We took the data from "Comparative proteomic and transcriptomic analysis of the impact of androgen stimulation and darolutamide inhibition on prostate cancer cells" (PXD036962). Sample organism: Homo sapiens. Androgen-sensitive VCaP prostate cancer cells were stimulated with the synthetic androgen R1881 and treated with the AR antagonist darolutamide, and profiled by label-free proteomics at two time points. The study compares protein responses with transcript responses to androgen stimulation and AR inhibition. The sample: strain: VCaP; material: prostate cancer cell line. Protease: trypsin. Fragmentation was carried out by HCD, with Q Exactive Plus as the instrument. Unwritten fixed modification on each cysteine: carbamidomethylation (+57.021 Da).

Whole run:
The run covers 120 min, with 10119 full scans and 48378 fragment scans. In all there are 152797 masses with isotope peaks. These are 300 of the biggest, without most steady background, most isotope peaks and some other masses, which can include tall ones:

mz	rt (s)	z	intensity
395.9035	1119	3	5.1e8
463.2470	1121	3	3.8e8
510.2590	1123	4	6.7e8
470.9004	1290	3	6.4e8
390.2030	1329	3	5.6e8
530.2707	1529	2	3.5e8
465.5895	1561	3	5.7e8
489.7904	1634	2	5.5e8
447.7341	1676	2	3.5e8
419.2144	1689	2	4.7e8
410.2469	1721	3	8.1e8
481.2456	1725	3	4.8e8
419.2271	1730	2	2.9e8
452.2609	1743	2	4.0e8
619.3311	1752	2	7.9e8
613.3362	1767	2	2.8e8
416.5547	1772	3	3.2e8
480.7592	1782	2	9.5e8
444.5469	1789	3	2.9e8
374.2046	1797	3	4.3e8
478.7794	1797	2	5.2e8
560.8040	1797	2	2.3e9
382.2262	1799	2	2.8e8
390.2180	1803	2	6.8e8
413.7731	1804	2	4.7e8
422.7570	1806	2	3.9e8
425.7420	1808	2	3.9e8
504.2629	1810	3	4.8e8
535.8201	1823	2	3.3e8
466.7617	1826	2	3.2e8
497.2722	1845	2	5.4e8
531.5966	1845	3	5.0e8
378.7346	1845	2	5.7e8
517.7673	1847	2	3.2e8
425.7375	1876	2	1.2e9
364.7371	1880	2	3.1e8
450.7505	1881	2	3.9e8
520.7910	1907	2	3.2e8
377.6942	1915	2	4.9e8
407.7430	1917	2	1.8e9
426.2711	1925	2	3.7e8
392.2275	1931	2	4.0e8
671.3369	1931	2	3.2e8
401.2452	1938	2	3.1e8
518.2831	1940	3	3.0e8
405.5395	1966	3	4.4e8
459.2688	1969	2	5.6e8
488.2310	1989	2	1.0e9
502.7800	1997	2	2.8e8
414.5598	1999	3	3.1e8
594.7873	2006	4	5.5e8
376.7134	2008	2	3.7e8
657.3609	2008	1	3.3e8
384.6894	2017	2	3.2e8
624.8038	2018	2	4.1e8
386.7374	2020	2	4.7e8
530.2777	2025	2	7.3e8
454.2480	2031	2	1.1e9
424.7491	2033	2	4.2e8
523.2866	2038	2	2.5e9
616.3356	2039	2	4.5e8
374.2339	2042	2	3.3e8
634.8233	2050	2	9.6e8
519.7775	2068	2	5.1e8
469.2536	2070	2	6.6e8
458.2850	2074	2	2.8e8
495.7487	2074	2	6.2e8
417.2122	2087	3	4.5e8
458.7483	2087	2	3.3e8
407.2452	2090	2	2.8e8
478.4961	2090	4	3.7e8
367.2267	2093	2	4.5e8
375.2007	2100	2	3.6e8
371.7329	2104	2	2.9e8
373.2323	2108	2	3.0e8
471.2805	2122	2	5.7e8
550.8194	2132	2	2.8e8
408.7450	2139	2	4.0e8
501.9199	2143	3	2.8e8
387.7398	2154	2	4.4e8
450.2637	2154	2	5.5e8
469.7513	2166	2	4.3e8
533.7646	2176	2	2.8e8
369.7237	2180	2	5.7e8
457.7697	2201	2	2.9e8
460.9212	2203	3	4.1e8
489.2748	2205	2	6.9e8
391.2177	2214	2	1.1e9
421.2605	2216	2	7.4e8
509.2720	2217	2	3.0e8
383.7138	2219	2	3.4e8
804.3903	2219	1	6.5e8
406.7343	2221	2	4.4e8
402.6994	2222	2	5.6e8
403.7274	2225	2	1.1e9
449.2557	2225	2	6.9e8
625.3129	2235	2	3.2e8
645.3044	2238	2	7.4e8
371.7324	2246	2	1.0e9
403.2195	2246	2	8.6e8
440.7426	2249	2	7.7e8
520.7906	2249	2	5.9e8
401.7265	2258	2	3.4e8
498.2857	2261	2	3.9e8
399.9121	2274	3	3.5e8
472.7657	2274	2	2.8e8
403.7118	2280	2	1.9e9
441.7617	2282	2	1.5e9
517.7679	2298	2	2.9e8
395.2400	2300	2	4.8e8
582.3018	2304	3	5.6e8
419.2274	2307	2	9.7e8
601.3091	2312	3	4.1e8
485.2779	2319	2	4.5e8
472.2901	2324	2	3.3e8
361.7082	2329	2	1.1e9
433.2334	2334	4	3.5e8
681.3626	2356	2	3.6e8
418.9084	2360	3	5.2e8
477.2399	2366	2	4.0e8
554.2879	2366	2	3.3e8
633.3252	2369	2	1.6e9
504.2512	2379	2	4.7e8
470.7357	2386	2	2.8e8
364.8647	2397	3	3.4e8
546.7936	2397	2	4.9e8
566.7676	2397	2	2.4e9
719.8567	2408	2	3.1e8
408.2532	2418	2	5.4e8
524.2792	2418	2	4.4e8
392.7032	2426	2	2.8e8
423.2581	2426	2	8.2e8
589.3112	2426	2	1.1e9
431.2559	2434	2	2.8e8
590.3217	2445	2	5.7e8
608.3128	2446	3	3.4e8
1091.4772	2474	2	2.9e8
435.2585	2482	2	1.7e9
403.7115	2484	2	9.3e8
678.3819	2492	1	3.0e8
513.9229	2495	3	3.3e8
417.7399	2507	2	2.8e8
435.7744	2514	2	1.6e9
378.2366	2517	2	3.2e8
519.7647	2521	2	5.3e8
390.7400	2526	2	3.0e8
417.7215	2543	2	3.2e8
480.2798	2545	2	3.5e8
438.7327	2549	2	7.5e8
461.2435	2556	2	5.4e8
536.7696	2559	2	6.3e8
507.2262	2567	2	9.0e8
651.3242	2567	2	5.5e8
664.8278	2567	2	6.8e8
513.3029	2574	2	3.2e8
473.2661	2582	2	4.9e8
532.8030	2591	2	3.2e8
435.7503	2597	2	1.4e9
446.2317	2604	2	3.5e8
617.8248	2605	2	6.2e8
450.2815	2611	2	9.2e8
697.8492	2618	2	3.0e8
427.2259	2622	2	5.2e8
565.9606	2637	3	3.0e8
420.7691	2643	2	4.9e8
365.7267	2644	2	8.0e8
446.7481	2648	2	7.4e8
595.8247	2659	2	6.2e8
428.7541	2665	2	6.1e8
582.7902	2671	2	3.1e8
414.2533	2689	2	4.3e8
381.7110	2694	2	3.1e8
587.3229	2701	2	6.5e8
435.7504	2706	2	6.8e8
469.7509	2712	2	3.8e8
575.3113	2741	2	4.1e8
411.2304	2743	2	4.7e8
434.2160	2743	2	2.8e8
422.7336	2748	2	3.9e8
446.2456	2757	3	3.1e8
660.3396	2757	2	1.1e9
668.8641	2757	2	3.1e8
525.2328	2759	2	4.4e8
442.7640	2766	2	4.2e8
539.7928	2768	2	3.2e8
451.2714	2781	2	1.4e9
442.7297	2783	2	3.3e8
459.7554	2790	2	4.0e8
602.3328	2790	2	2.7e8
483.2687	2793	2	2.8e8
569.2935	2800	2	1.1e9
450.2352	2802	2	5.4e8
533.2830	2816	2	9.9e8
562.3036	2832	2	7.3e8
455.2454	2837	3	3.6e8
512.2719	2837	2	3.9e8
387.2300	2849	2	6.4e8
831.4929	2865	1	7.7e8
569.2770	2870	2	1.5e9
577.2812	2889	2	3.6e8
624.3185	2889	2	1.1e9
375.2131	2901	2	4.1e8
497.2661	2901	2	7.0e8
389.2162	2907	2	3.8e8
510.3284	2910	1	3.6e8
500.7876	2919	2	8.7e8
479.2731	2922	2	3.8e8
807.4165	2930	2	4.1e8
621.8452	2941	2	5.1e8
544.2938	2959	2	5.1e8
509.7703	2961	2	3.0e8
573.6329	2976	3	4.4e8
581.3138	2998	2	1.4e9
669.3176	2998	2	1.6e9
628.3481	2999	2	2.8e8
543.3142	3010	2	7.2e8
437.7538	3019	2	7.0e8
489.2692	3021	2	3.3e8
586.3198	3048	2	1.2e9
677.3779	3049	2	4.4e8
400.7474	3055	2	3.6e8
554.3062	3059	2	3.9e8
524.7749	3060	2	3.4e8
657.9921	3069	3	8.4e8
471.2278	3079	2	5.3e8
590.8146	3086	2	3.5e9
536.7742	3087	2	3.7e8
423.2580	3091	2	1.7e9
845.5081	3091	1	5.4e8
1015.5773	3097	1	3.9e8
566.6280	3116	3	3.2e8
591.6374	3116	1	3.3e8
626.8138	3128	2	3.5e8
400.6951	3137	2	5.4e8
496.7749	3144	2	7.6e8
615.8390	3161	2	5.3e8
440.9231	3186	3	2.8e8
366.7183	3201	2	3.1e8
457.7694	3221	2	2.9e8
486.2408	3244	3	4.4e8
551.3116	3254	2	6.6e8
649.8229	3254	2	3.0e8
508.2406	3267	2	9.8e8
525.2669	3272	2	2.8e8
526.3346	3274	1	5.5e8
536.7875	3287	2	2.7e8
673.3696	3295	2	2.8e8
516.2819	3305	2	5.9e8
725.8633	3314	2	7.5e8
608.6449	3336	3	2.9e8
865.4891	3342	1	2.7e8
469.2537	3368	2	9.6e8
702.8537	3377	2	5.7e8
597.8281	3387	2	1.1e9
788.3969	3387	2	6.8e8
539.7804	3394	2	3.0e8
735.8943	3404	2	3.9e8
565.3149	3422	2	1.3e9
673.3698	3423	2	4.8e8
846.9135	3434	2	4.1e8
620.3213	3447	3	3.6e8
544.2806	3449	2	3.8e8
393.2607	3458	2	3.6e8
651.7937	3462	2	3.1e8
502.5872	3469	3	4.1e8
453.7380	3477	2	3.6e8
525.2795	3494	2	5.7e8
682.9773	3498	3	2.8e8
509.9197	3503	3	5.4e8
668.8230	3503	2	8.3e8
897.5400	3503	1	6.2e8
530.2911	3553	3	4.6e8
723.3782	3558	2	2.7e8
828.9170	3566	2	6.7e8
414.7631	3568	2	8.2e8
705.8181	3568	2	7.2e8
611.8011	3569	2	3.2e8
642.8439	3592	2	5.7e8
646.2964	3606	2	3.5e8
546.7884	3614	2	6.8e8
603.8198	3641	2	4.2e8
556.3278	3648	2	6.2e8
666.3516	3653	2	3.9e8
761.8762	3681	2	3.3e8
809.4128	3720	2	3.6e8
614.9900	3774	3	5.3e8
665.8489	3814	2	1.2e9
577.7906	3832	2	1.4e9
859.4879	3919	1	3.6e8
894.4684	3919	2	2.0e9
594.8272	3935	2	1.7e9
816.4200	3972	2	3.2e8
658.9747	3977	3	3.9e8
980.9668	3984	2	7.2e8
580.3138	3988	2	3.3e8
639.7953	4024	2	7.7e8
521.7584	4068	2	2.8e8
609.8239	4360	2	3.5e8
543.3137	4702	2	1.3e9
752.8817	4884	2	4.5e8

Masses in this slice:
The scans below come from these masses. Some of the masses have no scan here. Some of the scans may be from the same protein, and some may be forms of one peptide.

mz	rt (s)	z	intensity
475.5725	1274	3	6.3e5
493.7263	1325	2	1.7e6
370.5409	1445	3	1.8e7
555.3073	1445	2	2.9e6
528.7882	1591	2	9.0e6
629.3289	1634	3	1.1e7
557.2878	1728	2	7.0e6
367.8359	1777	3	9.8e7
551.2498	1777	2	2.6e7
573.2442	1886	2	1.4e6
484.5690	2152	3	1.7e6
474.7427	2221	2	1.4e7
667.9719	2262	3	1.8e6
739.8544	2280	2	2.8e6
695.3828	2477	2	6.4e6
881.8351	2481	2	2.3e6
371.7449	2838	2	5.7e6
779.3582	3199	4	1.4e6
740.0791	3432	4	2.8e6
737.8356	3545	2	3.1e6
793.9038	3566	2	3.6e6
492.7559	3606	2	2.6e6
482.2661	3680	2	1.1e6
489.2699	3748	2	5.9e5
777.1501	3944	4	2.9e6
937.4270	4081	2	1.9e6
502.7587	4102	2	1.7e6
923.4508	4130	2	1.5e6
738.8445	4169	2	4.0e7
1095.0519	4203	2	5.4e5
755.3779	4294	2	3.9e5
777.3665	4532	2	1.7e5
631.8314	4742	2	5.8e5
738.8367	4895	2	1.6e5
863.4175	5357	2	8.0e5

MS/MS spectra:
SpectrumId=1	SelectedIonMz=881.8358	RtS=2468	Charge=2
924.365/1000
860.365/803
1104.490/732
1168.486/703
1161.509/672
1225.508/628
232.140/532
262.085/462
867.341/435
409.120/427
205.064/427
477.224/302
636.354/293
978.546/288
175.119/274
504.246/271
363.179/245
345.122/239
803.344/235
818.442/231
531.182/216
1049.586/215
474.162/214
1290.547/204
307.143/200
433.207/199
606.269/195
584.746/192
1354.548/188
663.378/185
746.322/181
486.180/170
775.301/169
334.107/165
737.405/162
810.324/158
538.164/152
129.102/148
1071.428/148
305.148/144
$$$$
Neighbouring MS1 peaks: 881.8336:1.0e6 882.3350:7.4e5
Marked peaks: 175.119 [y(1)], 205.064 [internal GM[+15.9949]], 232.140 [y(2)], 262.085 [internal GGM[+15.9949]], 334.107 [internal GM[+15.9949]E], 363.179 [y(3)], 409.120 [b(4)], 477.224 [y(4)], 538.164 [b(5)], 584.746 [y(11)^2+], 606.269 [y(5)], 746.322 [y(7)-CH4SO], 803.344 [y(8)-CH4SO], 810.324 [y(7)], 860.365 [y(9)-CH4SO], 867.341 [y(8)], 924.365 [y(9)], 1071.428 [y(10)], 1104.490 [y(11)-CH4SO], 1161.509 [y(12)-CH4SO], 1168.486 [y(11)], 1225.508 [y(12)], 1290.547 [y(13)-CH4SO], 1354.548 [y(13)]
Putative IDs:
1. MGGM[+31.9898]EGPFGGGM[+15.9949]ENMGR (75%)
2. M[+31.9898]GGMEGPFGGGM[+15.9949]ENMGR (15%)
Source protein: Heterogeneous nuclear ribonucleoprotein M (HNRNPM, P52272)

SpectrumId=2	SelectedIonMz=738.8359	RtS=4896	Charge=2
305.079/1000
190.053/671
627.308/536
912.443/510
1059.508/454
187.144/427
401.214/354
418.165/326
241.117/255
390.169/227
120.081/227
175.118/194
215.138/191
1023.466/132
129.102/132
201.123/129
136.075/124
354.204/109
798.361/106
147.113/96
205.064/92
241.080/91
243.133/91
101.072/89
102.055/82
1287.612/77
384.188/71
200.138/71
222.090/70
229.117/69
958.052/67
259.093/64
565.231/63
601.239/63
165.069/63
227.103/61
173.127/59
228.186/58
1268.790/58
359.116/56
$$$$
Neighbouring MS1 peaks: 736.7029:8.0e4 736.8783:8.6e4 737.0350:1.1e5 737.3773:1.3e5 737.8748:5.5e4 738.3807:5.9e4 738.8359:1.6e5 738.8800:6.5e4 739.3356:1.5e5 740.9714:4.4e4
Marked peaks: 102.055 [imm E], 120.081 [imm F], 175.118 [y(1)], 190.053 [b(1)], 201.123 [internal DL-CO], 227.103 [internal PE], 229.117 [internal DL], 241.080 [b(2)-CH4SO], 305.079 [b(2)], 384.188 [y(3)-NH3], 390.169 [a(3)], 401.214 [y(3)], 418.165 [b(3)], 565.231 [b(4)], 627.308 [y(5)], 912.443 [y(8)], 1059.508 [y(9)], 1287.612 [y(11)]
Putative IDs:
1. [+42.0106]-M[+15.9949]DLFGDLPEPER (99%)
Source protein: Integrin-linked kinase-associated serine/threonine phosphatase 2C (ILKAP, Q9H0C8)

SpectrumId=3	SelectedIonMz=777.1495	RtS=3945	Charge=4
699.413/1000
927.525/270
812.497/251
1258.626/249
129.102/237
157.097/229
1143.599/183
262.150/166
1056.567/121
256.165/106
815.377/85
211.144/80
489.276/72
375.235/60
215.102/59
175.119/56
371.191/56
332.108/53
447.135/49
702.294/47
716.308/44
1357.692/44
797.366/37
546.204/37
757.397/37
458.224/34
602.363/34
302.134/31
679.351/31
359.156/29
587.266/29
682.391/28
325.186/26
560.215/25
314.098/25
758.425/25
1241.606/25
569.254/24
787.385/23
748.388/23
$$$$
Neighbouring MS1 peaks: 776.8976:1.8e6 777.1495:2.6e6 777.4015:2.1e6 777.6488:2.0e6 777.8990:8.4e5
Marked peaks: nothing assigned
Putative IDs: no peptide assigned

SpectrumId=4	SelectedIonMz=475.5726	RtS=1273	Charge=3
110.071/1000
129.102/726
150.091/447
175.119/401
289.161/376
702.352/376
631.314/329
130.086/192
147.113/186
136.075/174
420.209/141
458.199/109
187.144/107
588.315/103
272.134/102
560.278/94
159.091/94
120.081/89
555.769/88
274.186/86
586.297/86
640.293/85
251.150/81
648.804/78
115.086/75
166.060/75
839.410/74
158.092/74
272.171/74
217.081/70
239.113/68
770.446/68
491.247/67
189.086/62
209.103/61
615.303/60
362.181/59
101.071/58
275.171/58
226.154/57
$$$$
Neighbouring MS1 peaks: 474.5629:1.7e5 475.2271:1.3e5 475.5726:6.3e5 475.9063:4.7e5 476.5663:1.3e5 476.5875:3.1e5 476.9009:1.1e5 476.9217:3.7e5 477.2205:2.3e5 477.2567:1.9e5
Marked peaks: 101.071 [imm Q], 110.071 [imm H], 158.092 [b(2)^2+], 159.091 [imm W], 175.119 [y(1)], 209.103 [internal AH], 362.181 [b(6)^2+], 420.209 [y(7)^2+], 458.199 [internal WEAA], 491.247 [y(9)^2+], 555.769 [y(10)^2+], 560.278 [y(4)], 586.297 [b(5)], 631.314 [y(5)], 640.293 [y(11)-NH3^2+], 648.804 [y(11)^2+], 702.352 [y(6)], 839.410 [y(7)]
Putative IDs:
1. KWEAAHAAEQQR (99%)
Source protein: Isoform 2 of HLA class I histocompatibility antigen, A alpha chain (HLA-A, P04439-2)

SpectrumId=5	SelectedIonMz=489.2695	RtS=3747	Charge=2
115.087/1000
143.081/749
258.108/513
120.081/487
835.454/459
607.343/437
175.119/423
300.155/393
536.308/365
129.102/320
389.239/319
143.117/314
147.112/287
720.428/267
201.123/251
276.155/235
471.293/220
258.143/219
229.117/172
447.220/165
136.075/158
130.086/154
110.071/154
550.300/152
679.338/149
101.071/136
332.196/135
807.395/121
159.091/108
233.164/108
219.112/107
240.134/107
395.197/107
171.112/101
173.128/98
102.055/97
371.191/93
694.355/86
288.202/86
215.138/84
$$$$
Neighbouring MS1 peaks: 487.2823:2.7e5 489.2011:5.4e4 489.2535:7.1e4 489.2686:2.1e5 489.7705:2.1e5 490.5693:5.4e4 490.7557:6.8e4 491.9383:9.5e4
Marked peaks: 102.055 [imm E], 115.087 [a(2)], 120.081 [imm F], 129.102 [y(1)-H2O], 130.086 [y(1)-NH3], 143.081 [b(2)], 147.112 [y(1)], 201.123 [internal DL-CO], 219.112 [internal AF], 229.117 [internal DL], 258.108 [b(3)], 258.143 [y(2)-H2O], 276.155 [y(2)], 300.155 [internal ADL], 332.196 [internal LAF], 371.191 [b(4)], 389.239 [y(3)], 447.220 [internal DLAF], 536.308 [y(4)], 607.343 [y(5)], 720.428 [y(6)], 835.454 [y(7)]
Putative IDs:
1. AADLAFLEK (99%)
Source protein: Zinc finger and BTB domain-containing protein 41 (ZBTB41, Q5SVQ8)

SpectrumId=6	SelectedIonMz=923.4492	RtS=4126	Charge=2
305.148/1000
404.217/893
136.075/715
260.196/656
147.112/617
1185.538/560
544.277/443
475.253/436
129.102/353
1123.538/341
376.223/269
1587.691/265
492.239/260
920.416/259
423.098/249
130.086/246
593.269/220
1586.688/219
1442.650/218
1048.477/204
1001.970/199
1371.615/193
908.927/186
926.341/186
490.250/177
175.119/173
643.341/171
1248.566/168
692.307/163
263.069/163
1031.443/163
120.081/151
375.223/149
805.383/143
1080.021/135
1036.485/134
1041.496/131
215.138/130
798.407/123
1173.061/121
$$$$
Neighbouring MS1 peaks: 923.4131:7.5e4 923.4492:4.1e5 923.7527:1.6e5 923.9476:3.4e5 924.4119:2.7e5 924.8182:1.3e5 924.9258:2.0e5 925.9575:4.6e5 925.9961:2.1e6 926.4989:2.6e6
Marked peaks: 129.102 [y(1)-H2O], 130.086 [y(1)-NH3], 136.075 [imm Y], 147.112 [y(1)], 260.196 [y(2)], 305.148 [b(2)], 375.223 [y(3)], 376.223 [a(3)], 404.217 [b(3)], 475.253 [b(4)], 490.250 [y(4)], 544.277 [b(5)-H2O], 593.269 [y(10)^2+], 643.341 [b(6)-H2O], 692.307 [y(6)], 798.407 [b(7)], 805.383 [y(7)], 920.416 [y(8)], 1031.443 [y(9)-NH3], 1041.496 [b(9)], 1048.477 [y(9)], 1185.538 [y(10)], 1586.688 [b(14)], 1587.691 [b(14) iso1]
Putative IDs:
1. [+27.9949]-IYVASVHQDLSDDDIK (90%)
Source protein: Poly(U)-binding-splicing factor PUF60 (PUF60, Q9UHX1)

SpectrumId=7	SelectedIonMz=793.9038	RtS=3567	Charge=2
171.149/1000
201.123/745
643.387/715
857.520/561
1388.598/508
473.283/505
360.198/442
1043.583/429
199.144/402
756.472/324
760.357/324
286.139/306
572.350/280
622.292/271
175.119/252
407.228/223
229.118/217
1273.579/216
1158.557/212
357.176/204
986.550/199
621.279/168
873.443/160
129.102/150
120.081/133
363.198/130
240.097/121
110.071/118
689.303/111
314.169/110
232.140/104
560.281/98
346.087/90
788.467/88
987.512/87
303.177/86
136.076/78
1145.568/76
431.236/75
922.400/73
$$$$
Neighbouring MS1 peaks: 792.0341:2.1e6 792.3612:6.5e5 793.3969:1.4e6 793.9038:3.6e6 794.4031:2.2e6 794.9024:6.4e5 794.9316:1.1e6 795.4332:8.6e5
Marked peaks: 171.149 [a(2)], 175.119 [y(1)], 199.144 [b(2)], 232.140 [y(2)], 303.177 [y(3)], 314.169 [b(3)], 346.087 [internal DDD], 360.198 [y(4)], 473.283 [y(5)], 572.350 [y(6)], 643.387 [y(7)], 756.472 [y(8)], 857.520 [y(9)], 1043.583 [y(11)]
Putative IDs:
1. VVDDDGETIAVLGAGR (99%)
Source protein: Chromodomain-helicase-DNA-binding protein 6 (CHD6, Q8TD26)

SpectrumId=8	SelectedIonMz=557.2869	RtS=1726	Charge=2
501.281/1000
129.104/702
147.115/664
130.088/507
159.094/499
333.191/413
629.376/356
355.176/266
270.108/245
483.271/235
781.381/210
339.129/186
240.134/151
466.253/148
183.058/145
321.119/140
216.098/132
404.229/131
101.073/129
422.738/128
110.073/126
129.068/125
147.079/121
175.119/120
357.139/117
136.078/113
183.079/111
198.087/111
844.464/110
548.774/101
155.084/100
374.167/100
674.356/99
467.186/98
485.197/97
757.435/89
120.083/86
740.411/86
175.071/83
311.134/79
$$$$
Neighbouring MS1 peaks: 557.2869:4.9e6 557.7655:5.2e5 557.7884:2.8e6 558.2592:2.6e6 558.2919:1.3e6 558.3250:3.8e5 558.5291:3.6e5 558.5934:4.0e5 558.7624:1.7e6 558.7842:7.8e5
Marked peaks: 130.088 [y(1)-NH3], 147.115 [y(1)], 155.084 [a(2)], 159.094 [imm W], 175.071 [internal SS], 183.079 [b(2)], 198.087 [internal SQ-H2O], 216.098 [internal SQ], 270.108 [b(3)], 333.191 [y(2)], 339.129 [b(4)-H2O], 355.176 [internal PAW], 357.139 [b(4)], 374.167 [internal ASSQ], 404.229 [y(3)], 422.738 [y(7)^2+], 466.253 [y(8)^2+], 467.186 [b(5)-H2O], 483.271 [y(4)-H2O], 485.197 [b(5)], 501.281 [y(4)], 548.774 [p-NH3^2+], 629.376 [y(5)], 740.411 [y(6)-NH3], 757.435 [y(6)], 781.381 [b(8)], 844.464 [y(7)]
Putative IDs:
1. [-17.0265]-QASSQKPAWK (99%)
Source protein: Integrin-linked kinase-associated serine/threonine phosphatase 2C (ILKAP, Q9H0C8)

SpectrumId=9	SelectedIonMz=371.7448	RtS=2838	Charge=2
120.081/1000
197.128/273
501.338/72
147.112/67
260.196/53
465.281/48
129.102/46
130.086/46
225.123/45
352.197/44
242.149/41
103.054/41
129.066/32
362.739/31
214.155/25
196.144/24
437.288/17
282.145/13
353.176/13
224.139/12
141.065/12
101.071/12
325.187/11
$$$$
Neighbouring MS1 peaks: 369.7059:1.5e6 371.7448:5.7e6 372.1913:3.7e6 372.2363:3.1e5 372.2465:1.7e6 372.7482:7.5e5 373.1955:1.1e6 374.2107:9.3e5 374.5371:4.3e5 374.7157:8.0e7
Marked peaks: 101.071 [a(1)], 129.102 [y(1)-H2O], 130.086 [y(1)-NH3], 147.112 [y(1)], 214.155 [a(2)], 224.139 [b(2)-H2O], 225.123 [b(2)-NH3], 242.149 [b(2)], 260.196 [y(2)], 282.145 [b(3)-NH3], 352.197 [b(4)-H2O], 353.176 [b(4)-NH3], 362.739 [p-H2O^2+], 465.281 [b(5)-H2O], 501.338 [y(5)]
Putative IDs:
1. QLGAILK (95%)
Source protein: Malonyl-CoA-acyl carrier protein transacylase, mitochondrial (MCAT, Q8IVS2)

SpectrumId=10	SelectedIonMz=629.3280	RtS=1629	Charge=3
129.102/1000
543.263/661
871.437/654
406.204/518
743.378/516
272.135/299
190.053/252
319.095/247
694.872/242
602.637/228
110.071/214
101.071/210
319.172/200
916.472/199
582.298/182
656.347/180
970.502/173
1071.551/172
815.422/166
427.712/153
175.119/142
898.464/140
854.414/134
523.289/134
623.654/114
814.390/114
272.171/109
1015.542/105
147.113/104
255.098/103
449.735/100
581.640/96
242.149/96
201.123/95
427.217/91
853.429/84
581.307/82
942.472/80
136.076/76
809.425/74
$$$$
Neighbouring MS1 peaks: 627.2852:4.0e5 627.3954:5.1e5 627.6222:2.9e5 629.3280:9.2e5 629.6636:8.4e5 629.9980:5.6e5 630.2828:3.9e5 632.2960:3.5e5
Marked peaks: 101.071 [imm Q], 110.071 [imm H], 175.119 [y(1)], 201.123 [internal TV], 242.149 [internal LQ], 272.135 [y(5)^2+], 406.204 [y(4)], 427.217 [y(8)-H2O^2+], 427.712 [y(8)-NH3^2+], 449.735 [b(8)-H2O^2+], 543.263 [y(5)], 623.654 [p-NH3^3+], 656.347 [y(6)], 743.378 [y(7)], 814.390 [y(15)-NH3^2+], 815.422 [b(7)], 853.429 [y(8)-H2O], 854.414 [y(8)-NH3], 871.437 [y(8)], 898.464 [b(8)-H2O], 916.472 [b(8)], 970.502 [y(9)], 1015.542 [b(9)], 1071.551 [y(10)]
Putative IDs:
1. KLQESTQTVQSLHGSSR (99%)
Source protein: Serine/threonine-protein kinase MRCK beta (CDC42BPB, Q9Y5S2)

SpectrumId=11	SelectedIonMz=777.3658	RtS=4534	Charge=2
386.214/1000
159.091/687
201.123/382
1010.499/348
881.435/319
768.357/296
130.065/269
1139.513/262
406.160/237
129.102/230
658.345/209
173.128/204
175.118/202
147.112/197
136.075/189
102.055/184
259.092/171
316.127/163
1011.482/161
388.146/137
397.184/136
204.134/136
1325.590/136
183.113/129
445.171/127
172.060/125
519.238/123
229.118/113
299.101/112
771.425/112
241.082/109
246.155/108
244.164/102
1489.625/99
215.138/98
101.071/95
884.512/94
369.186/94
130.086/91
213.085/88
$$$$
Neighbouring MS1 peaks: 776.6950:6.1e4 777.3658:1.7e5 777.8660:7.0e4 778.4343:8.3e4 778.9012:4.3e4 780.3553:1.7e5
Marked peaks: 102.055 [a(1)], 159.091 [imm W], 175.118 [y(1)], 201.123 [a(2)], 213.085 [internal DP], 229.118 [b(2)], 241.082 [internal EE-H2O], 259.092 [internal EE], 316.127 [internal WE], 369.186 [y(3)-NH3], 386.214 [y(3)], 397.184 [b(3)-H2O], 445.171 [internal WEE], 768.357 [y(7)], 881.435 [y(8)], 1010.499 [y(9)], 1139.513 [y(10)], 1325.590 [y(11)]
Putative IDs:
1. EVWEELD[-18.0106]GLDPNR (45%)
2. EVWEELDGLD[-18.0106]PNR (45%)
Source protein: Nucleobindin-1 (NUCB1, Q02818)

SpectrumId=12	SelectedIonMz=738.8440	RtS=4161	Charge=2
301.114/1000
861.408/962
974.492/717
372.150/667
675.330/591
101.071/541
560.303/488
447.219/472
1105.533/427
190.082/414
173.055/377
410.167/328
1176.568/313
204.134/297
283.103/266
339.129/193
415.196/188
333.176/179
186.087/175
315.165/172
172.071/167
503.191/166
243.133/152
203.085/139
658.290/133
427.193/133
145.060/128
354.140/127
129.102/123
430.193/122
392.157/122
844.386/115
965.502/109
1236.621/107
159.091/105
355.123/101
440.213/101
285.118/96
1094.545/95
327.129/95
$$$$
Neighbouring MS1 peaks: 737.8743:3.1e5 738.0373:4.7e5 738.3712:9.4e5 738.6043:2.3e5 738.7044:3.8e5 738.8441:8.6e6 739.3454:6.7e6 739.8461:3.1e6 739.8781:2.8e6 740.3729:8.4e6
Marked peaks: 101.071 [imm Q], 129.102 [y(1)-H2O], 145.060 [a(2)], 159.091 [imm W], 173.055 [b(2)], 186.087 [internal GQ], 203.085 [internal AM], 204.134 [y(2)], 283.103 [b(3)-H2O], 301.114 [b(3)], 315.165 [y(3)-H2O], 333.176 [y(3)], 354.140 [b(4)-H2O], 355.123 [b(4)-NH3], 372.150 [b(4)], 415.196 [internal LWD], 430.193 [y(4)-NH3], 447.219 [y(4)], 503.191 [b(5)], 560.303 [y(5)], 675.330 [y(6)], 844.386 [y(7)-NH3], 861.408 [y(7)], 974.492 [y(8)], 1105.533 [y(9)], 1176.568 [y(10)]
Putative IDs:
1. DGQAMLWDLNEGK (99%)
Source protein: Small ribosomal subunit protein RACK1 (RACK1, P63244)

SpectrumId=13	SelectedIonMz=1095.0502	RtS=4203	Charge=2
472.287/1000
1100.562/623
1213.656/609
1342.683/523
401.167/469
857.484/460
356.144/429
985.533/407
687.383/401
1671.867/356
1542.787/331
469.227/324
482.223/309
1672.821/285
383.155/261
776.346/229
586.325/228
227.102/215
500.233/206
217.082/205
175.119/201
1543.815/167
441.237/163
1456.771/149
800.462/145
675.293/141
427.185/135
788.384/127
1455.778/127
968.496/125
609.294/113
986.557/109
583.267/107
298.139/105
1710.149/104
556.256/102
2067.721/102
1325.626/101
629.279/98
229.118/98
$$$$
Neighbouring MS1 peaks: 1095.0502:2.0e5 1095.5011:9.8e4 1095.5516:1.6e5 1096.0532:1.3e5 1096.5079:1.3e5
Marked peaks: 175.119 [y(1)], 217.082 [b(2)], 229.118 [internal VE], 401.167 [b(4)-H2O], 472.287 [y(4)], 500.233 [b(5)-H2O], 586.325 [y(5)], 629.279 [b(6)-H2O], 687.383 [y(6)], 800.462 [y(7)], 857.484 [y(8)], 985.533 [y(9)], 1100.562 [y(10)], 1213.656 [y(11)], 1342.683 [y(12)], 1455.778 [y(13)], 1456.771 [y(13) iso1], 1542.787 [y(14)], 1671.867 [y(15)]
Putative IDs:
1. SETTVESLELDQGLTNPSLR (99%)
Source protein: Chromodomain-helicase-DNA-binding protein 6 (CHD6, Q8TD26)

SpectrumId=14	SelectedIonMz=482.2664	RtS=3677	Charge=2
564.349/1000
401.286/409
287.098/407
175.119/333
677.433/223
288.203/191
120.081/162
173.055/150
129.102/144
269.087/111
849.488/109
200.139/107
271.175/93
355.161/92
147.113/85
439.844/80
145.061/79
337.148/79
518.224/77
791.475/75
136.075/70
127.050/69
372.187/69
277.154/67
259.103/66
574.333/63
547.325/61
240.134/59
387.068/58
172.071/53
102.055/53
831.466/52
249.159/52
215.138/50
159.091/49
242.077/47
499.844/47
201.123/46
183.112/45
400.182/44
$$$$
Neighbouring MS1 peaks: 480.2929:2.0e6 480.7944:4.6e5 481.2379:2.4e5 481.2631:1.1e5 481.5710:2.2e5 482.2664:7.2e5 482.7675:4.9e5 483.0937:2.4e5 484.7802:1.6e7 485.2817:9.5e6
Marked peaks: 136.075 [imm Y], 145.061 [a(2)], 172.071 [internal GN], 173.055 [b(2)], 175.119 [y(1)], 249.159 [internal IY-CO], 259.103 [a(3)], 269.087 [b(3)-H2O], 271.175 [y(2)-NH3], 277.154 [internal IY], 287.098 [b(3)], 288.203 [y(2)], 372.187 [a(4)], 400.182 [b(4)], 401.286 [y(3)], 547.325 [y(4)-NH3], 564.349 [y(4)], 677.433 [y(5)], 791.475 [y(6)], 831.466 [y(7)-NH3]
Putative IDs:
1. N[+0.9840]GNIYILR (50%)
2. N[+0.9840]GNIYLIR (50%)
Source protein: BBSome complex member BBS1 (BBS1, Q8NFJ9) (or a close relative)

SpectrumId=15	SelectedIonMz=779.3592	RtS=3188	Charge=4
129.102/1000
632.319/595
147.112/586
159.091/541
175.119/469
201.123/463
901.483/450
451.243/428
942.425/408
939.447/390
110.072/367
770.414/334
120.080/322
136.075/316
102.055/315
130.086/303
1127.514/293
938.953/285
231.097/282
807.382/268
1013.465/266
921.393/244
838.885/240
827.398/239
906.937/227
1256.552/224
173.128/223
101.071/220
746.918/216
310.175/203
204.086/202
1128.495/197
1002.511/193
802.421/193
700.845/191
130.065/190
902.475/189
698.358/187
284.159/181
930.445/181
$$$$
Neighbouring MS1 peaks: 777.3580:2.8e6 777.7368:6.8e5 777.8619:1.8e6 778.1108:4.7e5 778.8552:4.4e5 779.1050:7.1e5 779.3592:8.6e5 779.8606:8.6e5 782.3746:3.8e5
Marked peaks: 102.055 [imm E], 110.072 [imm H], 120.080 [imm F], 136.075 [imm Y], 159.091 [imm W], 175.119 [y(1)], 632.319 [y(10)^2+], 700.845 [y(11)^2+], 838.885 [y(13)^2+], 921.393 [b(9)], 938.953 [y(15)^2+], 939.447 [y(15)^2+ iso1]
Putative IDs:
1. KEFGDTGEGWETVEM[+15.9949]HPAYTEEELRR picked at isotope +2 (60%)
Source protein: Nucleobindin-1 (NUCB1, Q02818), if the peptide is right

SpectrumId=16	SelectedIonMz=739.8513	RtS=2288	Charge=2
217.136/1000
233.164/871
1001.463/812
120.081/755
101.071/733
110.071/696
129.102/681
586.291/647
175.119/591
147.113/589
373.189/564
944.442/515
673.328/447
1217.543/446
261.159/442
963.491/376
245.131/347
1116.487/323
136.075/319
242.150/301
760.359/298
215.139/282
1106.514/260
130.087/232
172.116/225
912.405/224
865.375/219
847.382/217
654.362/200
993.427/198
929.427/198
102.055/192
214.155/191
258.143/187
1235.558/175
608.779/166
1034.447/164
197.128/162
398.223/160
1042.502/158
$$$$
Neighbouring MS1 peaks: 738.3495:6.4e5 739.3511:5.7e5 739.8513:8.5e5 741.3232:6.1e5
Marked peaks: 101.071 [imm Q], 102.055 [imm E], 129.102 [y(1)-H2O], 130.087 [y(1)-NH3], 147.113 [y(1)], 217.136 [a(2)], 245.131 [b(2)], 258.143 [y(2)-NH3], 373.189 [b(3)], 608.779 [y(10)-H2O^2+], 865.375 [y(7)], 929.427 [y(8)-CH4SO], 993.427 [y(8)], 1106.514 [y(9)], 1217.543 [y(10)-NH3]
Putative IDs:
1. MIQIQENM[+15.9949]AEQK (90%)
Source protein: PHD finger protein 14 (PHF14, O94880)

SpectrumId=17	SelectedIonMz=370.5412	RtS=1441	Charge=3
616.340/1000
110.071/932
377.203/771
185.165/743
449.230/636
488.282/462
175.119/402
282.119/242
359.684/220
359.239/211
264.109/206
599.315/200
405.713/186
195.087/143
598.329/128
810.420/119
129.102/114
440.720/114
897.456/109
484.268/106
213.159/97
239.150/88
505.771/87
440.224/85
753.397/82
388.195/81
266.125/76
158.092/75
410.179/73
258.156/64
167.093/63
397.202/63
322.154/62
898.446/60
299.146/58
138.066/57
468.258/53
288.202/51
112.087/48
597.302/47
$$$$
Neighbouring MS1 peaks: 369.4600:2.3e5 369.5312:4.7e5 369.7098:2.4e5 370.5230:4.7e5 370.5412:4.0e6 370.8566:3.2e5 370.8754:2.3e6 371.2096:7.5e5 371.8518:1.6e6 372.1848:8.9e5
Marked peaks: 110.071 [imm H], 112.087 [imm R-NH3], 158.092 [y(1)-NH3], 167.093 [internal GH-CO], 175.119 [y(1)], 185.165 [a(2)], 195.087 [internal GH], 213.159 [b(2)], 264.109 [internal SGH-H2O], 266.125 [internal HQ], 282.119 [internal SGH], 288.202 [y(2)], 359.239 [y(3)], 377.203 [y(6)^2+], 397.202 [y(7)-NH3^2+], 405.713 [y(7)^2+], 410.179 [internal SGHQ], 440.224 [y(8)-H2O^2+], 440.720 [y(8)-NH3^2+], 449.230 [y(8)^2+], 488.282 [y(4)], 505.771 [y(9)^2+], 598.329 [y(5)-H2O], 599.315 [y(5)-NH3], 616.340 [y(5)], 753.397 [y(6)], 810.420 [y(7)], 897.456 [y(8)]
Putative IDs:
1. VISGHQEALR (99%)
Source protein: Malonyl-CoA-acyl carrier protein transacylase, mitochondrial (MCAT, Q8IVS2)

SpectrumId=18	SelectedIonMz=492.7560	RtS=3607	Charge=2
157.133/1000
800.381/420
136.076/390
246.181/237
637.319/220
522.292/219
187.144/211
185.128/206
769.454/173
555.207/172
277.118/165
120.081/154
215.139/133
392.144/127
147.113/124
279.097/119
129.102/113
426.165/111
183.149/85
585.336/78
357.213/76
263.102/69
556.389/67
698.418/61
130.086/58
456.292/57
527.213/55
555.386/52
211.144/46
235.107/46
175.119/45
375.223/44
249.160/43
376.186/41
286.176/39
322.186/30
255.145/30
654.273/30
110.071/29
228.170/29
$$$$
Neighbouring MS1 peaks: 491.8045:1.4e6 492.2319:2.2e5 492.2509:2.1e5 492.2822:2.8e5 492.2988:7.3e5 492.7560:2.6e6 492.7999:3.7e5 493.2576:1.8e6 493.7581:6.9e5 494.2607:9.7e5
Marked peaks: 120.081 [imm F], 129.102 [y(1)-H2O], 130.086 [y(1)-NH3], 136.076 [imm Y], 147.113 [y(1)], 157.133 [a(2)], 185.128 [b(2)], 228.170 [y(2)-H2O], 235.107 [internal DF-CO], 246.181 [y(2)], 263.102 [internal DF], 277.118 [internal FE], 279.097 [internal YD], 357.213 [y(3)-H2O], 375.223 [y(3)], 376.186 [internal FEV], 392.144 [internal DFE], 426.165 [internal YDF], 522.292 [y(4)], 555.207 [internal YDFE], 637.319 [y(5)], 800.381 [y(6)]
Putative IDs:
1. ALYDFEVK (99%)
Source protein: E3 ubiquitin-protein ligase SH3RF1 (SH3RF1, Q7Z6J0)

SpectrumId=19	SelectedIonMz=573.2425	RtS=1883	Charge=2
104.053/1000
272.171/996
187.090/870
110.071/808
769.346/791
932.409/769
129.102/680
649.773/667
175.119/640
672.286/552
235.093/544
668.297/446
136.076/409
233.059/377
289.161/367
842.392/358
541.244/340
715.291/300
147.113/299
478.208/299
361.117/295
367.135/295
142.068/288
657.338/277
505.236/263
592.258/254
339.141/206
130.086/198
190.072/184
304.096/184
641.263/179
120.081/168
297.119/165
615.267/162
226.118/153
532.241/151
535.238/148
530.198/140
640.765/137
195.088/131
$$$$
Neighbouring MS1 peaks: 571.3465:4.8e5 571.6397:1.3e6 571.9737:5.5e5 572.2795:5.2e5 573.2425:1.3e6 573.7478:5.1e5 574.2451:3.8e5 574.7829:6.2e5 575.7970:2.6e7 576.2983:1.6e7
Marked peaks: 104.053 [imm M], 110.071 [imm H], 175.119 [y(1)], 233.059 [b(2)], 297.119 [b(4)-CH4SO], 304.096 [b(3)], 361.117 [b(4)], 478.208 [y(4)], 541.244 [p-CH4SO^2+], 615.267 [y(5)], 672.286 [y(6)], 842.392 [y(8)]
Putative IDs:
1. [+27.9949]-M[+15.9949]GAGLGHGMDR (70%)
Source protein: Heterogeneous nuclear ribonucleoprotein M (HNRNPM, P52272), if the peptide is right

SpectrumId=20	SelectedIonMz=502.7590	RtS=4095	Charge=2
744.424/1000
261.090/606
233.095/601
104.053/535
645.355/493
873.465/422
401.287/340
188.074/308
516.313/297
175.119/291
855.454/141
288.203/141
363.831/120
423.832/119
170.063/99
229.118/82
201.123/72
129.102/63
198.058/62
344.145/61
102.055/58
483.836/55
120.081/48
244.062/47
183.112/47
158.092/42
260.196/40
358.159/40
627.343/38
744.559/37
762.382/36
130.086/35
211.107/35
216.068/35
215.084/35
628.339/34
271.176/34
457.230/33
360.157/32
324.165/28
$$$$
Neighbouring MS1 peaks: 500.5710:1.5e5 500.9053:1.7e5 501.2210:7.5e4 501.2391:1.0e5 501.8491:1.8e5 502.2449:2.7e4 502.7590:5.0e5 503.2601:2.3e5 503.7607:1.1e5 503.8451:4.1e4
Marked peaks: 102.055 [imm E], 104.053 [imm M], 158.092 [y(1)-NH3], 175.119 [y(1)], 201.123 [internal EV-CO], 211.107 [internal EV-H2O], 229.118 [internal EV], 233.095 [a(2)], 261.090 [b(2)], 271.176 [y(2)-NH3], 288.203 [y(2)], 344.145 [internal VED], 358.159 [internal EVE], 360.157 [b(3)], 401.287 [y(3)], 457.230 [internal VEDL], 516.313 [y(4)], 627.343 [y(5)-H2O], 645.355 [y(5)], 744.424 [y(6)], 855.454 [y(7)-H2O], 873.465 [y(7)]
Putative IDs:
1. MEVEDLLR (99%)
Source protein: Chromodomain-helicase-DNA-binding protein 6 (CHD6, Q8TD26)

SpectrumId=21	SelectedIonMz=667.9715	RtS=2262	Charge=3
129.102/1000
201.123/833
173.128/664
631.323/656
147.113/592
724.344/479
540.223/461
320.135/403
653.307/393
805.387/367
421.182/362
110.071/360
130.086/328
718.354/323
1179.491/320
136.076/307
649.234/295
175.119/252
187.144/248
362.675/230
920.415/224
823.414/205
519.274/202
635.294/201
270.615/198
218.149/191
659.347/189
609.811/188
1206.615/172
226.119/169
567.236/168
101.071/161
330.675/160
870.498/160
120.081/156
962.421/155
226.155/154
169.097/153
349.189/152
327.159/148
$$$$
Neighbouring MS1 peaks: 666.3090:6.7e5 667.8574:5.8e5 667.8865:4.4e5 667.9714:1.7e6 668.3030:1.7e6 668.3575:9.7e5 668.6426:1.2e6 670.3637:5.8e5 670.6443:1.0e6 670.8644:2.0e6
Marked peaks: 110.071 [imm H], 129.102 [y(1)-H2O], 130.086 [y(1)-NH3], 147.113 [y(1)], 201.123 [y(2)-NH3], 218.149 [y(2)], 270.615 [b(5)^2+], 327.159 [b(6)^2+], 349.189 [y(3)], 362.675 [b(7)^2+], 540.223 [b(5)], 631.323 [y(6)], 635.294 [b(6)-H2O], 653.307 [b(6)], 718.354 [y(7)], 724.344 [b(7)], 805.387 [y(8)], 823.414 [b(8)], 920.415 [y(9)], 1179.491 [y(12)]
Putative IDs:
1. AHSPM[+15.9949]IAVGSDDSSPNAMAK (99%)
Source protein: Nucleoporin SEH1 (SEH1L, Q96EE3)

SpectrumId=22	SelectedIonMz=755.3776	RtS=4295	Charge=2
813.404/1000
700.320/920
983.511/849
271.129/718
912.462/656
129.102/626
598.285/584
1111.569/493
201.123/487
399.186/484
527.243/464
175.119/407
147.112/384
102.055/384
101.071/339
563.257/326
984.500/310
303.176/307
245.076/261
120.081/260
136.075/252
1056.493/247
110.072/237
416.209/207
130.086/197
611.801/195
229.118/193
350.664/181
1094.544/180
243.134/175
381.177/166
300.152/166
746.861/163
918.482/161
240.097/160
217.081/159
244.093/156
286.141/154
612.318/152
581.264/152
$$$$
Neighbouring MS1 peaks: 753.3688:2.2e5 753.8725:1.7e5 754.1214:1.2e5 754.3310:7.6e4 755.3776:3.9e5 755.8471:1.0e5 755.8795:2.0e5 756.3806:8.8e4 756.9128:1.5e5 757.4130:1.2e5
Marked peaks: 101.071 [imm Q], 102.055 [imm E], 110.072 [imm H], 175.119 [y(1)], 243.134 [a(2)], 271.129 [b(2)], 303.176 [y(2)], 381.177 [b(3)-H2O], 399.186 [b(3)], 527.243 [b(4)], 563.257 [y(4)], 581.264 [b(5)-NH3], 598.285 [b(5)], 611.801 [y(10)-NH3^2+], 700.320 [y(5)], 746.861 [p-NH3^2+], 813.404 [y(6)], 912.462 [y(7)], 983.511 [y(8)], 1094.544 [y(9)-NH3], 1111.569 [y(9)]
Putative IDs:
1. [+27.9949]-ELQQAVLHMEQR (90%)
Source protein: Nucleobindin-1 (NUCB1, Q02818)

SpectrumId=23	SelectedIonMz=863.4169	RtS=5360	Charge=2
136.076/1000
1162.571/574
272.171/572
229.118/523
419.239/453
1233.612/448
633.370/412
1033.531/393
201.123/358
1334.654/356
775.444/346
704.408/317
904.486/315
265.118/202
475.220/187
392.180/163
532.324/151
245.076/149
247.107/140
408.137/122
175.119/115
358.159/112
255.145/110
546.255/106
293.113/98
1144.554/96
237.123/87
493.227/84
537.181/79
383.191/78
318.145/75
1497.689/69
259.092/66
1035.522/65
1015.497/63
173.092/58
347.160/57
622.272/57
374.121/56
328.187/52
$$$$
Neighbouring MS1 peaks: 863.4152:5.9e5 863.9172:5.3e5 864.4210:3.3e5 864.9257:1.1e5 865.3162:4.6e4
Marked peaks: 136.076 [imm Y], 173.092 [internal TA], 175.119 [y(1)], 201.123 [a(2)], 229.118 [b(2)], 237.123 [internal YT-CO], 247.107 [internal YT-H2O], 255.145 [y(2)-NH3], 259.092 [internal EE], 265.118 [internal YT], 272.171 [y(2)], 392.180 [b(3)], 419.239 [y(3)], 475.220 [b(4)-H2O], 493.227 [b(4)], 532.324 [y(4)], 546.255 [b(5)-H2O], 633.370 [y(5)], 704.408 [y(6)], 775.444 [y(7)], 904.486 [y(8)], 1033.531 [y(9)], 1144.554 [y(10)-H2O], 1162.571 [y(10)], 1233.612 [y(11)], 1334.654 [y(12)]
Putative IDs:
1. DLYTAEEEAATLFPR (99%)
Source protein: Chromodomain-helicase-DNA-binding protein 6 (CHD6, Q8TD26)

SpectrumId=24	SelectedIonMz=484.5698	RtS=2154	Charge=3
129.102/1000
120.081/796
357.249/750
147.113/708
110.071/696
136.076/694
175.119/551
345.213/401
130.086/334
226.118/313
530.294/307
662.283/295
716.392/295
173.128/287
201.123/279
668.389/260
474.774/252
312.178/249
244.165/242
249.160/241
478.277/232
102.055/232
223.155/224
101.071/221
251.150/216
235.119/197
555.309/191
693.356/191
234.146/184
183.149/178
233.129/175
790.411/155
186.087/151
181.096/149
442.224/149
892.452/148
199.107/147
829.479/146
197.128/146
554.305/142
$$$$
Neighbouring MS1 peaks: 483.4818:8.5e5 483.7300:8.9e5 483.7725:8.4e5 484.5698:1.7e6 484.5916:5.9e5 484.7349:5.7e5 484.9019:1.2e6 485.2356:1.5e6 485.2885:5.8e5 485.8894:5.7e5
Marked peaks: 102.055 [imm E], 120.081 [imm F], 129.102 [y(1)-H2O], 130.086 [y(1)-NH3], 136.076 [imm Y], 147.113 [y(1)], 345.213 [y(3)], 442.224 [y(4)-NH3], 530.294 [y(5)], 662.283 [b(6)], 693.356 [y(6)], 790.411 [y(7)]
Putative IDs:
1. GGN[+0.9840]RFEPYANPTK (40%)
Source protein: Heterogeneous nuclear ribonucleoprotein M (HNRNPM, P52272), if the peptide is right

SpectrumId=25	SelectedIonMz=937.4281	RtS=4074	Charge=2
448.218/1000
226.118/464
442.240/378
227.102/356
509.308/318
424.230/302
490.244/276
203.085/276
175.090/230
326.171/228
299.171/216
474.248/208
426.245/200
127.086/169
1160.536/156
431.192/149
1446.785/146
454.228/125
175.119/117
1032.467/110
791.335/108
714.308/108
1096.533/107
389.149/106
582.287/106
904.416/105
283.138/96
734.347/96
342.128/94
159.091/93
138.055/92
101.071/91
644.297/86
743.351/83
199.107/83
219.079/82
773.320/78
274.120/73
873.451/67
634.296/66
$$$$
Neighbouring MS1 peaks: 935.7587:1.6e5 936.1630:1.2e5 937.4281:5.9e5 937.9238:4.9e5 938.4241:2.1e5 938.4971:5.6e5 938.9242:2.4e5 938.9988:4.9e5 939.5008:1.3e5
Marked peaks: nothing assigned
Putative IDs: no peptide assigned

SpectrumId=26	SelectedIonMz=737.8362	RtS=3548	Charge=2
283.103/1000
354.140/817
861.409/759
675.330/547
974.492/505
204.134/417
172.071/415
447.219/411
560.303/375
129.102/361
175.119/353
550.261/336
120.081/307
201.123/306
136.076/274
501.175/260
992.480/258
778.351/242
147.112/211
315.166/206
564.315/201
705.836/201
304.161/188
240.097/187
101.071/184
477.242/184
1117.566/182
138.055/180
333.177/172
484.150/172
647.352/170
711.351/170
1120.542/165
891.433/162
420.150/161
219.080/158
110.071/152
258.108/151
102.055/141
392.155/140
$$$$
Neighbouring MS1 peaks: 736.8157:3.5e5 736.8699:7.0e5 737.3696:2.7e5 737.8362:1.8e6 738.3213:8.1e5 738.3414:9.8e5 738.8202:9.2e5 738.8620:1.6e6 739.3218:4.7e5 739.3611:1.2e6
Against scan 12, the neutral mass is about 2.02 Da lighter. The peaks in common include scan 12's y(2), y(3), y(4), y(5), y(6), y(7) and y(8). Shifted by that mass: that scan's b(5) to 501.175.
Marked peaks: 101.071 [imm Q], 102.055 [imm E], 129.102 [y(1)-H2O], 147.112 [y(1)], 204.134 [y(2)], 219.080 [internal AM[+15.9949]], 283.103 [b(3)], 315.166 [y(3)-H2O], 333.177 [y(3)], 354.140 [b(4)], 447.219 [y(4)], 484.150 [b(5)-NH3], 501.175 [b(5)], 550.261 [b(6)-CH4SO], 560.303 [y(5)], 675.330 [y(6)], 705.836 [p-CH4SO^2+], 861.409 [y(7)], 974.492 [y(8)]
Putative IDs:
1. D[-18.0106]GQAM[+15.9949]LWDLNEGK (85%)
Source protein: Small ribosomal subunit protein RACK1 (RACK1, P63244)

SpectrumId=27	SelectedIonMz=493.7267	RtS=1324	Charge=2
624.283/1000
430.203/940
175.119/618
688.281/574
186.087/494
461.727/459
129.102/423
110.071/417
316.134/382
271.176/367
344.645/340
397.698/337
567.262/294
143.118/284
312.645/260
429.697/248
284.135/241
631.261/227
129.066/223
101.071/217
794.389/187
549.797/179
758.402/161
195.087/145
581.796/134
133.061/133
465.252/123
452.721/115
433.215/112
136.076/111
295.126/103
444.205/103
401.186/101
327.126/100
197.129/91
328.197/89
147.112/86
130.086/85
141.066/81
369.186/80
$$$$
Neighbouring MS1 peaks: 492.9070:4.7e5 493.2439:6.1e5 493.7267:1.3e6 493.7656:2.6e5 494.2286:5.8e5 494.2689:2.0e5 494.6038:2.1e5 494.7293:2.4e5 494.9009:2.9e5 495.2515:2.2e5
Marked peaks: 101.071 [a(2)], 110.071 [imm H], 129.066 [b(2)], 175.119 [y(1)], 186.087 [b(3)], 284.135 [y(5)-CH4SO^2+], 312.645 [y(6)-CH4SO^2+], 316.134 [y(5)^2+], 344.645 [y(6)^2+], 369.186 [y(7)-CH4SO^2+], 397.698 [y(8)-CH4SO^2+], 401.186 [y(7)^2+], 429.697 [y(8)^2+], 430.203 [y(4)-CH4SO], 461.727 [p-CH4SO^2+], 567.262 [y(5)-CH4SO], 624.283 [y(6)-CH4SO], 631.261 [y(5)], 688.281 [y(6)], 794.389 [y(8)-CH4SO]
Putative IDs:
1. GAGLGHGM[+15.9949]DR (99%)
Source protein: Heterogeneous nuclear ribonucleoprotein M (HNRNPM, P52272)

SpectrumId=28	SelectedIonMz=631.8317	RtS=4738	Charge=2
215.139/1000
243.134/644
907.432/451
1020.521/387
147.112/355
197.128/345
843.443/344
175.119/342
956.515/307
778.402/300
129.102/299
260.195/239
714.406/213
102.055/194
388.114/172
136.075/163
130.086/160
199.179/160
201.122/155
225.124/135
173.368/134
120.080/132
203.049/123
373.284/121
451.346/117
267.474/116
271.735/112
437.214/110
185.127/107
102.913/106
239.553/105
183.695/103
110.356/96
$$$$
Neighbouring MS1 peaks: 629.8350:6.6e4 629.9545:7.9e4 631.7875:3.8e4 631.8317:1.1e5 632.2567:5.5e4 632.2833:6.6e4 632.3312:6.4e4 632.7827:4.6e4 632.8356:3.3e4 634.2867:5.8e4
Marked peaks: 102.055 [a(1)], 129.102 [y(1)-H2O], 130.086 [y(1)-NH3], 147.112 [y(1)], 215.139 [a(2)], 225.124 [b(2)-H2O], 243.134 [b(2)], 260.195 [y(2)], 373.284 [y(3)], 778.402 [y(6)], 843.443 [y(7)-CH4SO], 907.432 [y(7)], 1020.521 [y(8)]
Putative IDs:
1. ELLEEM[+15.9949]EILK (99%)
Source protein: Serine/threonine-protein kinase MRCK beta (CDC42BPB, Q9Y5S2)

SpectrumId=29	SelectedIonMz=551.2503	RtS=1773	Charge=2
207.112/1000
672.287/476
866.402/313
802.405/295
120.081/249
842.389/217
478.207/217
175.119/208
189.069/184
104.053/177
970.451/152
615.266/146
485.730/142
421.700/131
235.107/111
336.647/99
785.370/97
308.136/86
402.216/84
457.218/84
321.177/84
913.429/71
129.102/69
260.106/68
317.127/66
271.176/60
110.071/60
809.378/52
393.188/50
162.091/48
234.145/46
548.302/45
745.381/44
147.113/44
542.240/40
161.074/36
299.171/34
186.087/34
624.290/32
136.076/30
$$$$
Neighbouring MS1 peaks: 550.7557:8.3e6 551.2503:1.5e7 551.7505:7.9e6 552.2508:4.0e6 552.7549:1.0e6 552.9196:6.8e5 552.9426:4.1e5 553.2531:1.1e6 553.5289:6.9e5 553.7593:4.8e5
Marked peaks: 104.053 [imm M], 110.071 [imm H], 161.074 [a(2)], 175.119 [y(1)], 186.087 [internal GAG], 189.069 [b(2)], 260.106 [b(3)], 299.171 [internal GAGL], 308.136 [y(5)^2+], 317.127 [b(4)], 336.647 [y(6)^2+], 393.188 [y(7)^2+], 421.700 [y(8)^2+], 457.218 [y(9)^2+], 478.207 [y(4)], 485.730 [y(10)^2+], 542.240 [p-H2O^2+], 615.266 [y(5)], 624.290 [b(7)], 672.287 [y(6)], 785.370 [y(7)], 842.389 [y(8)], 913.429 [y(9)], 970.451 [y(10)]
Putative IDs:
1. MGAGLGHGMDR (99%)
Source protein: Heterogeneous nuclear ribonucleoprotein M (HNRNPM, P52272)
Likely interfering peptide: SFGGGM[+15.9949]NLSSK, 2+, precursor 550.76. Ions: 147.113 [y(1)], 234.145 [y(2)], 235.107 [b(2)], 321.177 [y(3)], 548.302 [y(5)], 809.378 [y(8)], 866.402 [y(9)]

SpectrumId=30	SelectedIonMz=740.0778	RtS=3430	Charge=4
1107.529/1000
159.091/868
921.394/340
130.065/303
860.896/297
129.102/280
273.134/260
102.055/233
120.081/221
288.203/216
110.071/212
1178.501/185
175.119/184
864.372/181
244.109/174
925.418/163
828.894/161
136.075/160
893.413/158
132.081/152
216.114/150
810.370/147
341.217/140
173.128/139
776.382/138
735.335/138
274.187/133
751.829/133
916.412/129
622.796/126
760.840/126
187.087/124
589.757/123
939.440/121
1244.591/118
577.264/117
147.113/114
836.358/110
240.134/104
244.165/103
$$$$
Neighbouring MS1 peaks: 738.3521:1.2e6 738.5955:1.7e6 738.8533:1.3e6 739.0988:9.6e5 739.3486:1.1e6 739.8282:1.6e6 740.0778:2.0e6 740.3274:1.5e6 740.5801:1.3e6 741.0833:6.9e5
Marked peaks: 102.055 [imm E], 110.071 [imm H], 120.081 [imm F], 136.075 [imm Y], 159.091 [imm W], 175.119 [y(1)], 216.114 [internal GW-CO], 240.134 [b(2)-H2O], 244.109 [internal GW], 288.203 [y(2)], 577.264 [b(5)], 622.796 [y(10)^2+], 735.335 [b(7)], 751.829 [y(12)-H2O^2+], 760.840 [y(12)^2+], 776.382 [y(6)], 810.370 [y(13)^2+], 828.894 [y(14)-CH4SO^2+], 860.896 [y(14)^2+], 864.372 [b(8)], 893.413 [y(15)-CH4SO^2+], 916.412 [y(15)-H2O^2+], 921.394 [b(9)], 925.418 [y(15)^2+], 939.440 [y(7)], 1107.529 [y(9)], 1244.591 [y(10)]
Putative IDs:
1. KEFGDTGEGWETVEM[+15.9949]HPAYTEEELR picked at isotope +1 (99%)
Source protein: Nucleobindin-1 (NUCB1, Q02818)

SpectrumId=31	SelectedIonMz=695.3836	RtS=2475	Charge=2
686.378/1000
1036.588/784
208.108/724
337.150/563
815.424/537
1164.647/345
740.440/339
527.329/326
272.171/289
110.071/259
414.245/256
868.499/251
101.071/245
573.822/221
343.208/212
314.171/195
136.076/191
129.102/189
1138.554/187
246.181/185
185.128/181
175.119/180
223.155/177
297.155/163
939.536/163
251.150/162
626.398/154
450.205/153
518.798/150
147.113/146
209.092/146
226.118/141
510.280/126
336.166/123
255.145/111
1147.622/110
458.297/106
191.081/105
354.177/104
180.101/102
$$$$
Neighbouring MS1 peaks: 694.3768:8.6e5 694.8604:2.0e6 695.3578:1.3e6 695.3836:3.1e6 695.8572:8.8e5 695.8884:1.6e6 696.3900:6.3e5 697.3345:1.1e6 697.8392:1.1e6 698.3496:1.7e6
Marked peaks: 101.071 [a(1)], 175.119 [y(1)], 185.128 [internal LA], 208.108 [b(2)-H2O], 209.092 [b(2)-NH3], 226.118 [b(2)], 255.145 [y(2)-NH3], 272.171 [y(2)], 297.155 [internal QPA], 336.166 [b(3)-H2O], 337.150 [b(3)-NH3], 343.208 [y(3)], 354.177 [b(3)], 414.245 [y(4)], 510.280 [y(10)-NH3^2+], 518.798 [y(10)^2+], 527.329 [y(5)], 626.398 [y(6)], 686.378 [p-H2O^2+], 740.440 [y(7)], 868.499 [y(8)], 939.536 [y(9)], 1036.588 [y(10)], 1147.622 [y(11)-NH3], 1164.647 [y(11)]
Putative IDs:
1. QPQPAQNVLAAPR (99%)
Source protein: DNA-directed RNA polymerase II subunit GRINL1A, isoforms 4/5 (POLR2M, Q6EEV4)

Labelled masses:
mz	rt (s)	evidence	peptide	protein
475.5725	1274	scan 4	KWEAAHAAEQQR	HLA-A
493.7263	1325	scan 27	GAGLGHGM[+15.9949]DR	HNRNPM
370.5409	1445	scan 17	VISGHQEALR	MCAT
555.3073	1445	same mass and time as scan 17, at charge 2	VISGHQEALR	MCAT
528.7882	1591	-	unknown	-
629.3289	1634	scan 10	KLQESTQTVQSLHGSSR	CDC42BPB
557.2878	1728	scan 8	[-17.0265]-QASSQKPAWK	ILKAP
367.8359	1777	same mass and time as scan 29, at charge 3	MGAGLGHGMDR	HNRNPM
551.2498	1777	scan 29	MGAGLGHGMDR	HNRNPM
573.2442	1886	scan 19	[+27.9949]-M[+15.9949]GAGLGHGMDR (uncertain)	HNRNPM, if the peptide is right
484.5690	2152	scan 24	GGN[+0.9840]RFEPYANPTK (only a guess)	HNRNPM, if the peptide is right
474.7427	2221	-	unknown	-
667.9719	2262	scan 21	AHSPM[+15.9949]IAVGSDDSSPNAMAK	SEH1L
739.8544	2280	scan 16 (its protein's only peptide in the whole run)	MIQIQENM[+15.9949]AEQK	PHF14 (rests on one peptide)
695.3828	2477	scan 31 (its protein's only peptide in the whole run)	QPQPAQNVLAAPR	POLR2M (rests on one peptide)
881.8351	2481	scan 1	MGGM[+31.9898]EGPFGGGM[+15.9949]ENMGR (site uncertain)	HNRNPM
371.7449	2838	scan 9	QLGAILK	MCAT
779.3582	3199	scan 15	KEFGDTGEGWETVEM[+15.9949]HPAYTEEELRR picked at isotope +2 (uncertain)	NUCB1, if the peptide is right
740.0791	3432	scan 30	KEFGDTGEGWETVEM[+15.9949]HPAYTEEELR picked at isotope +1	NUCB1
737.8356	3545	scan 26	D[-18.0106]GQAM[+15.9949]LWDLNEGK	RACK1
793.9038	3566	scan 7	VVDDDGETIAVLGAGR	CHD6
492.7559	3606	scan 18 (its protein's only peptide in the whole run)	ALYDFEVK	SH3RF1 (rests on one peptide)
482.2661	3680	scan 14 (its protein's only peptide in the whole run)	N[+0.9840]GNIYILR (I or L uncertain)	BBS1 (or a close relative) (rests on one peptide)
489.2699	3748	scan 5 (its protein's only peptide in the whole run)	AADLAFLEK	ZBTB41 (rests on one peptide)
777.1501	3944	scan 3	unknown	-
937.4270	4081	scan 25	unknown	-
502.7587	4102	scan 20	MEVEDLLR	CHD6
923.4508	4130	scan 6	[+27.9949]-IYVASVHQDLSDDDIK	PUF60
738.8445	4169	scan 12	DGQAMLWDLNEGK	RACK1
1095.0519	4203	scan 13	SETTVESLELDQGLTNPSLR	CHD6
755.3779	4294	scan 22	[+27.9949]-ELQQAVLHMEQR	NUCB1
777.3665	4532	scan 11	EVWEELD[-18.0106]GLDPNR (site uncertain)	NUCB1
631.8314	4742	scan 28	ELLEEM[+15.9949]EILK	CDC42BPB
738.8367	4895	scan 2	[+42.0106]-M[+15.9949]DLFGDLPEPER	ILKAP
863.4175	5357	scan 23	DLYTAEEEAATLFPR	CHD6

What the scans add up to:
- Scans 1, 27 and 29: 3 peptides of Heterogeneous nuclear ribonucleoprotein M (HNRNPM, P52272). These scans cover residues 346-362 and 419-429 of its 730 residues. Scans 19 and 24 may belong here too.
- Scans 2 and 8: 2 peptides of Integrin-linked kinase-associated serine/threonine phosphatase 2C (ILKAP, Q9H0C8). These scans cover residues 1-12 and 205-214 of its 392 residues.
- Scans 7, 13, 20 and 23: 4 peptides of Chromodomain-helicase-DNA-binding protein 6 (CHD6, Q8TD26). These scans cover residues 60-74, 203-222, 255-270 and 950-957 of its 2715 residues.
- Scans 9 and 17: 2 peptides of Malonyl-CoA-acyl carrier protein transacylase, mitochondrial (MCAT, Q8IVS2). These scans cover residues 237-246 and 353-359 of its 390 residues.
- Scans 10 and 28: 2 peptides of Serine/threonine-protein kinase MRCK beta (CDC42BPB, Q9Y5S2). These scans cover residues 460-476 and 920-929 of its 1711 residues.
- Scans 11, 22 and 30: 3 peptides of Nucleobindin-1 (NUCB1, Q02818). These scans cover residues 230-242, 324-348 and 388-399 of its 461 residues. Scan 15 may belong here too.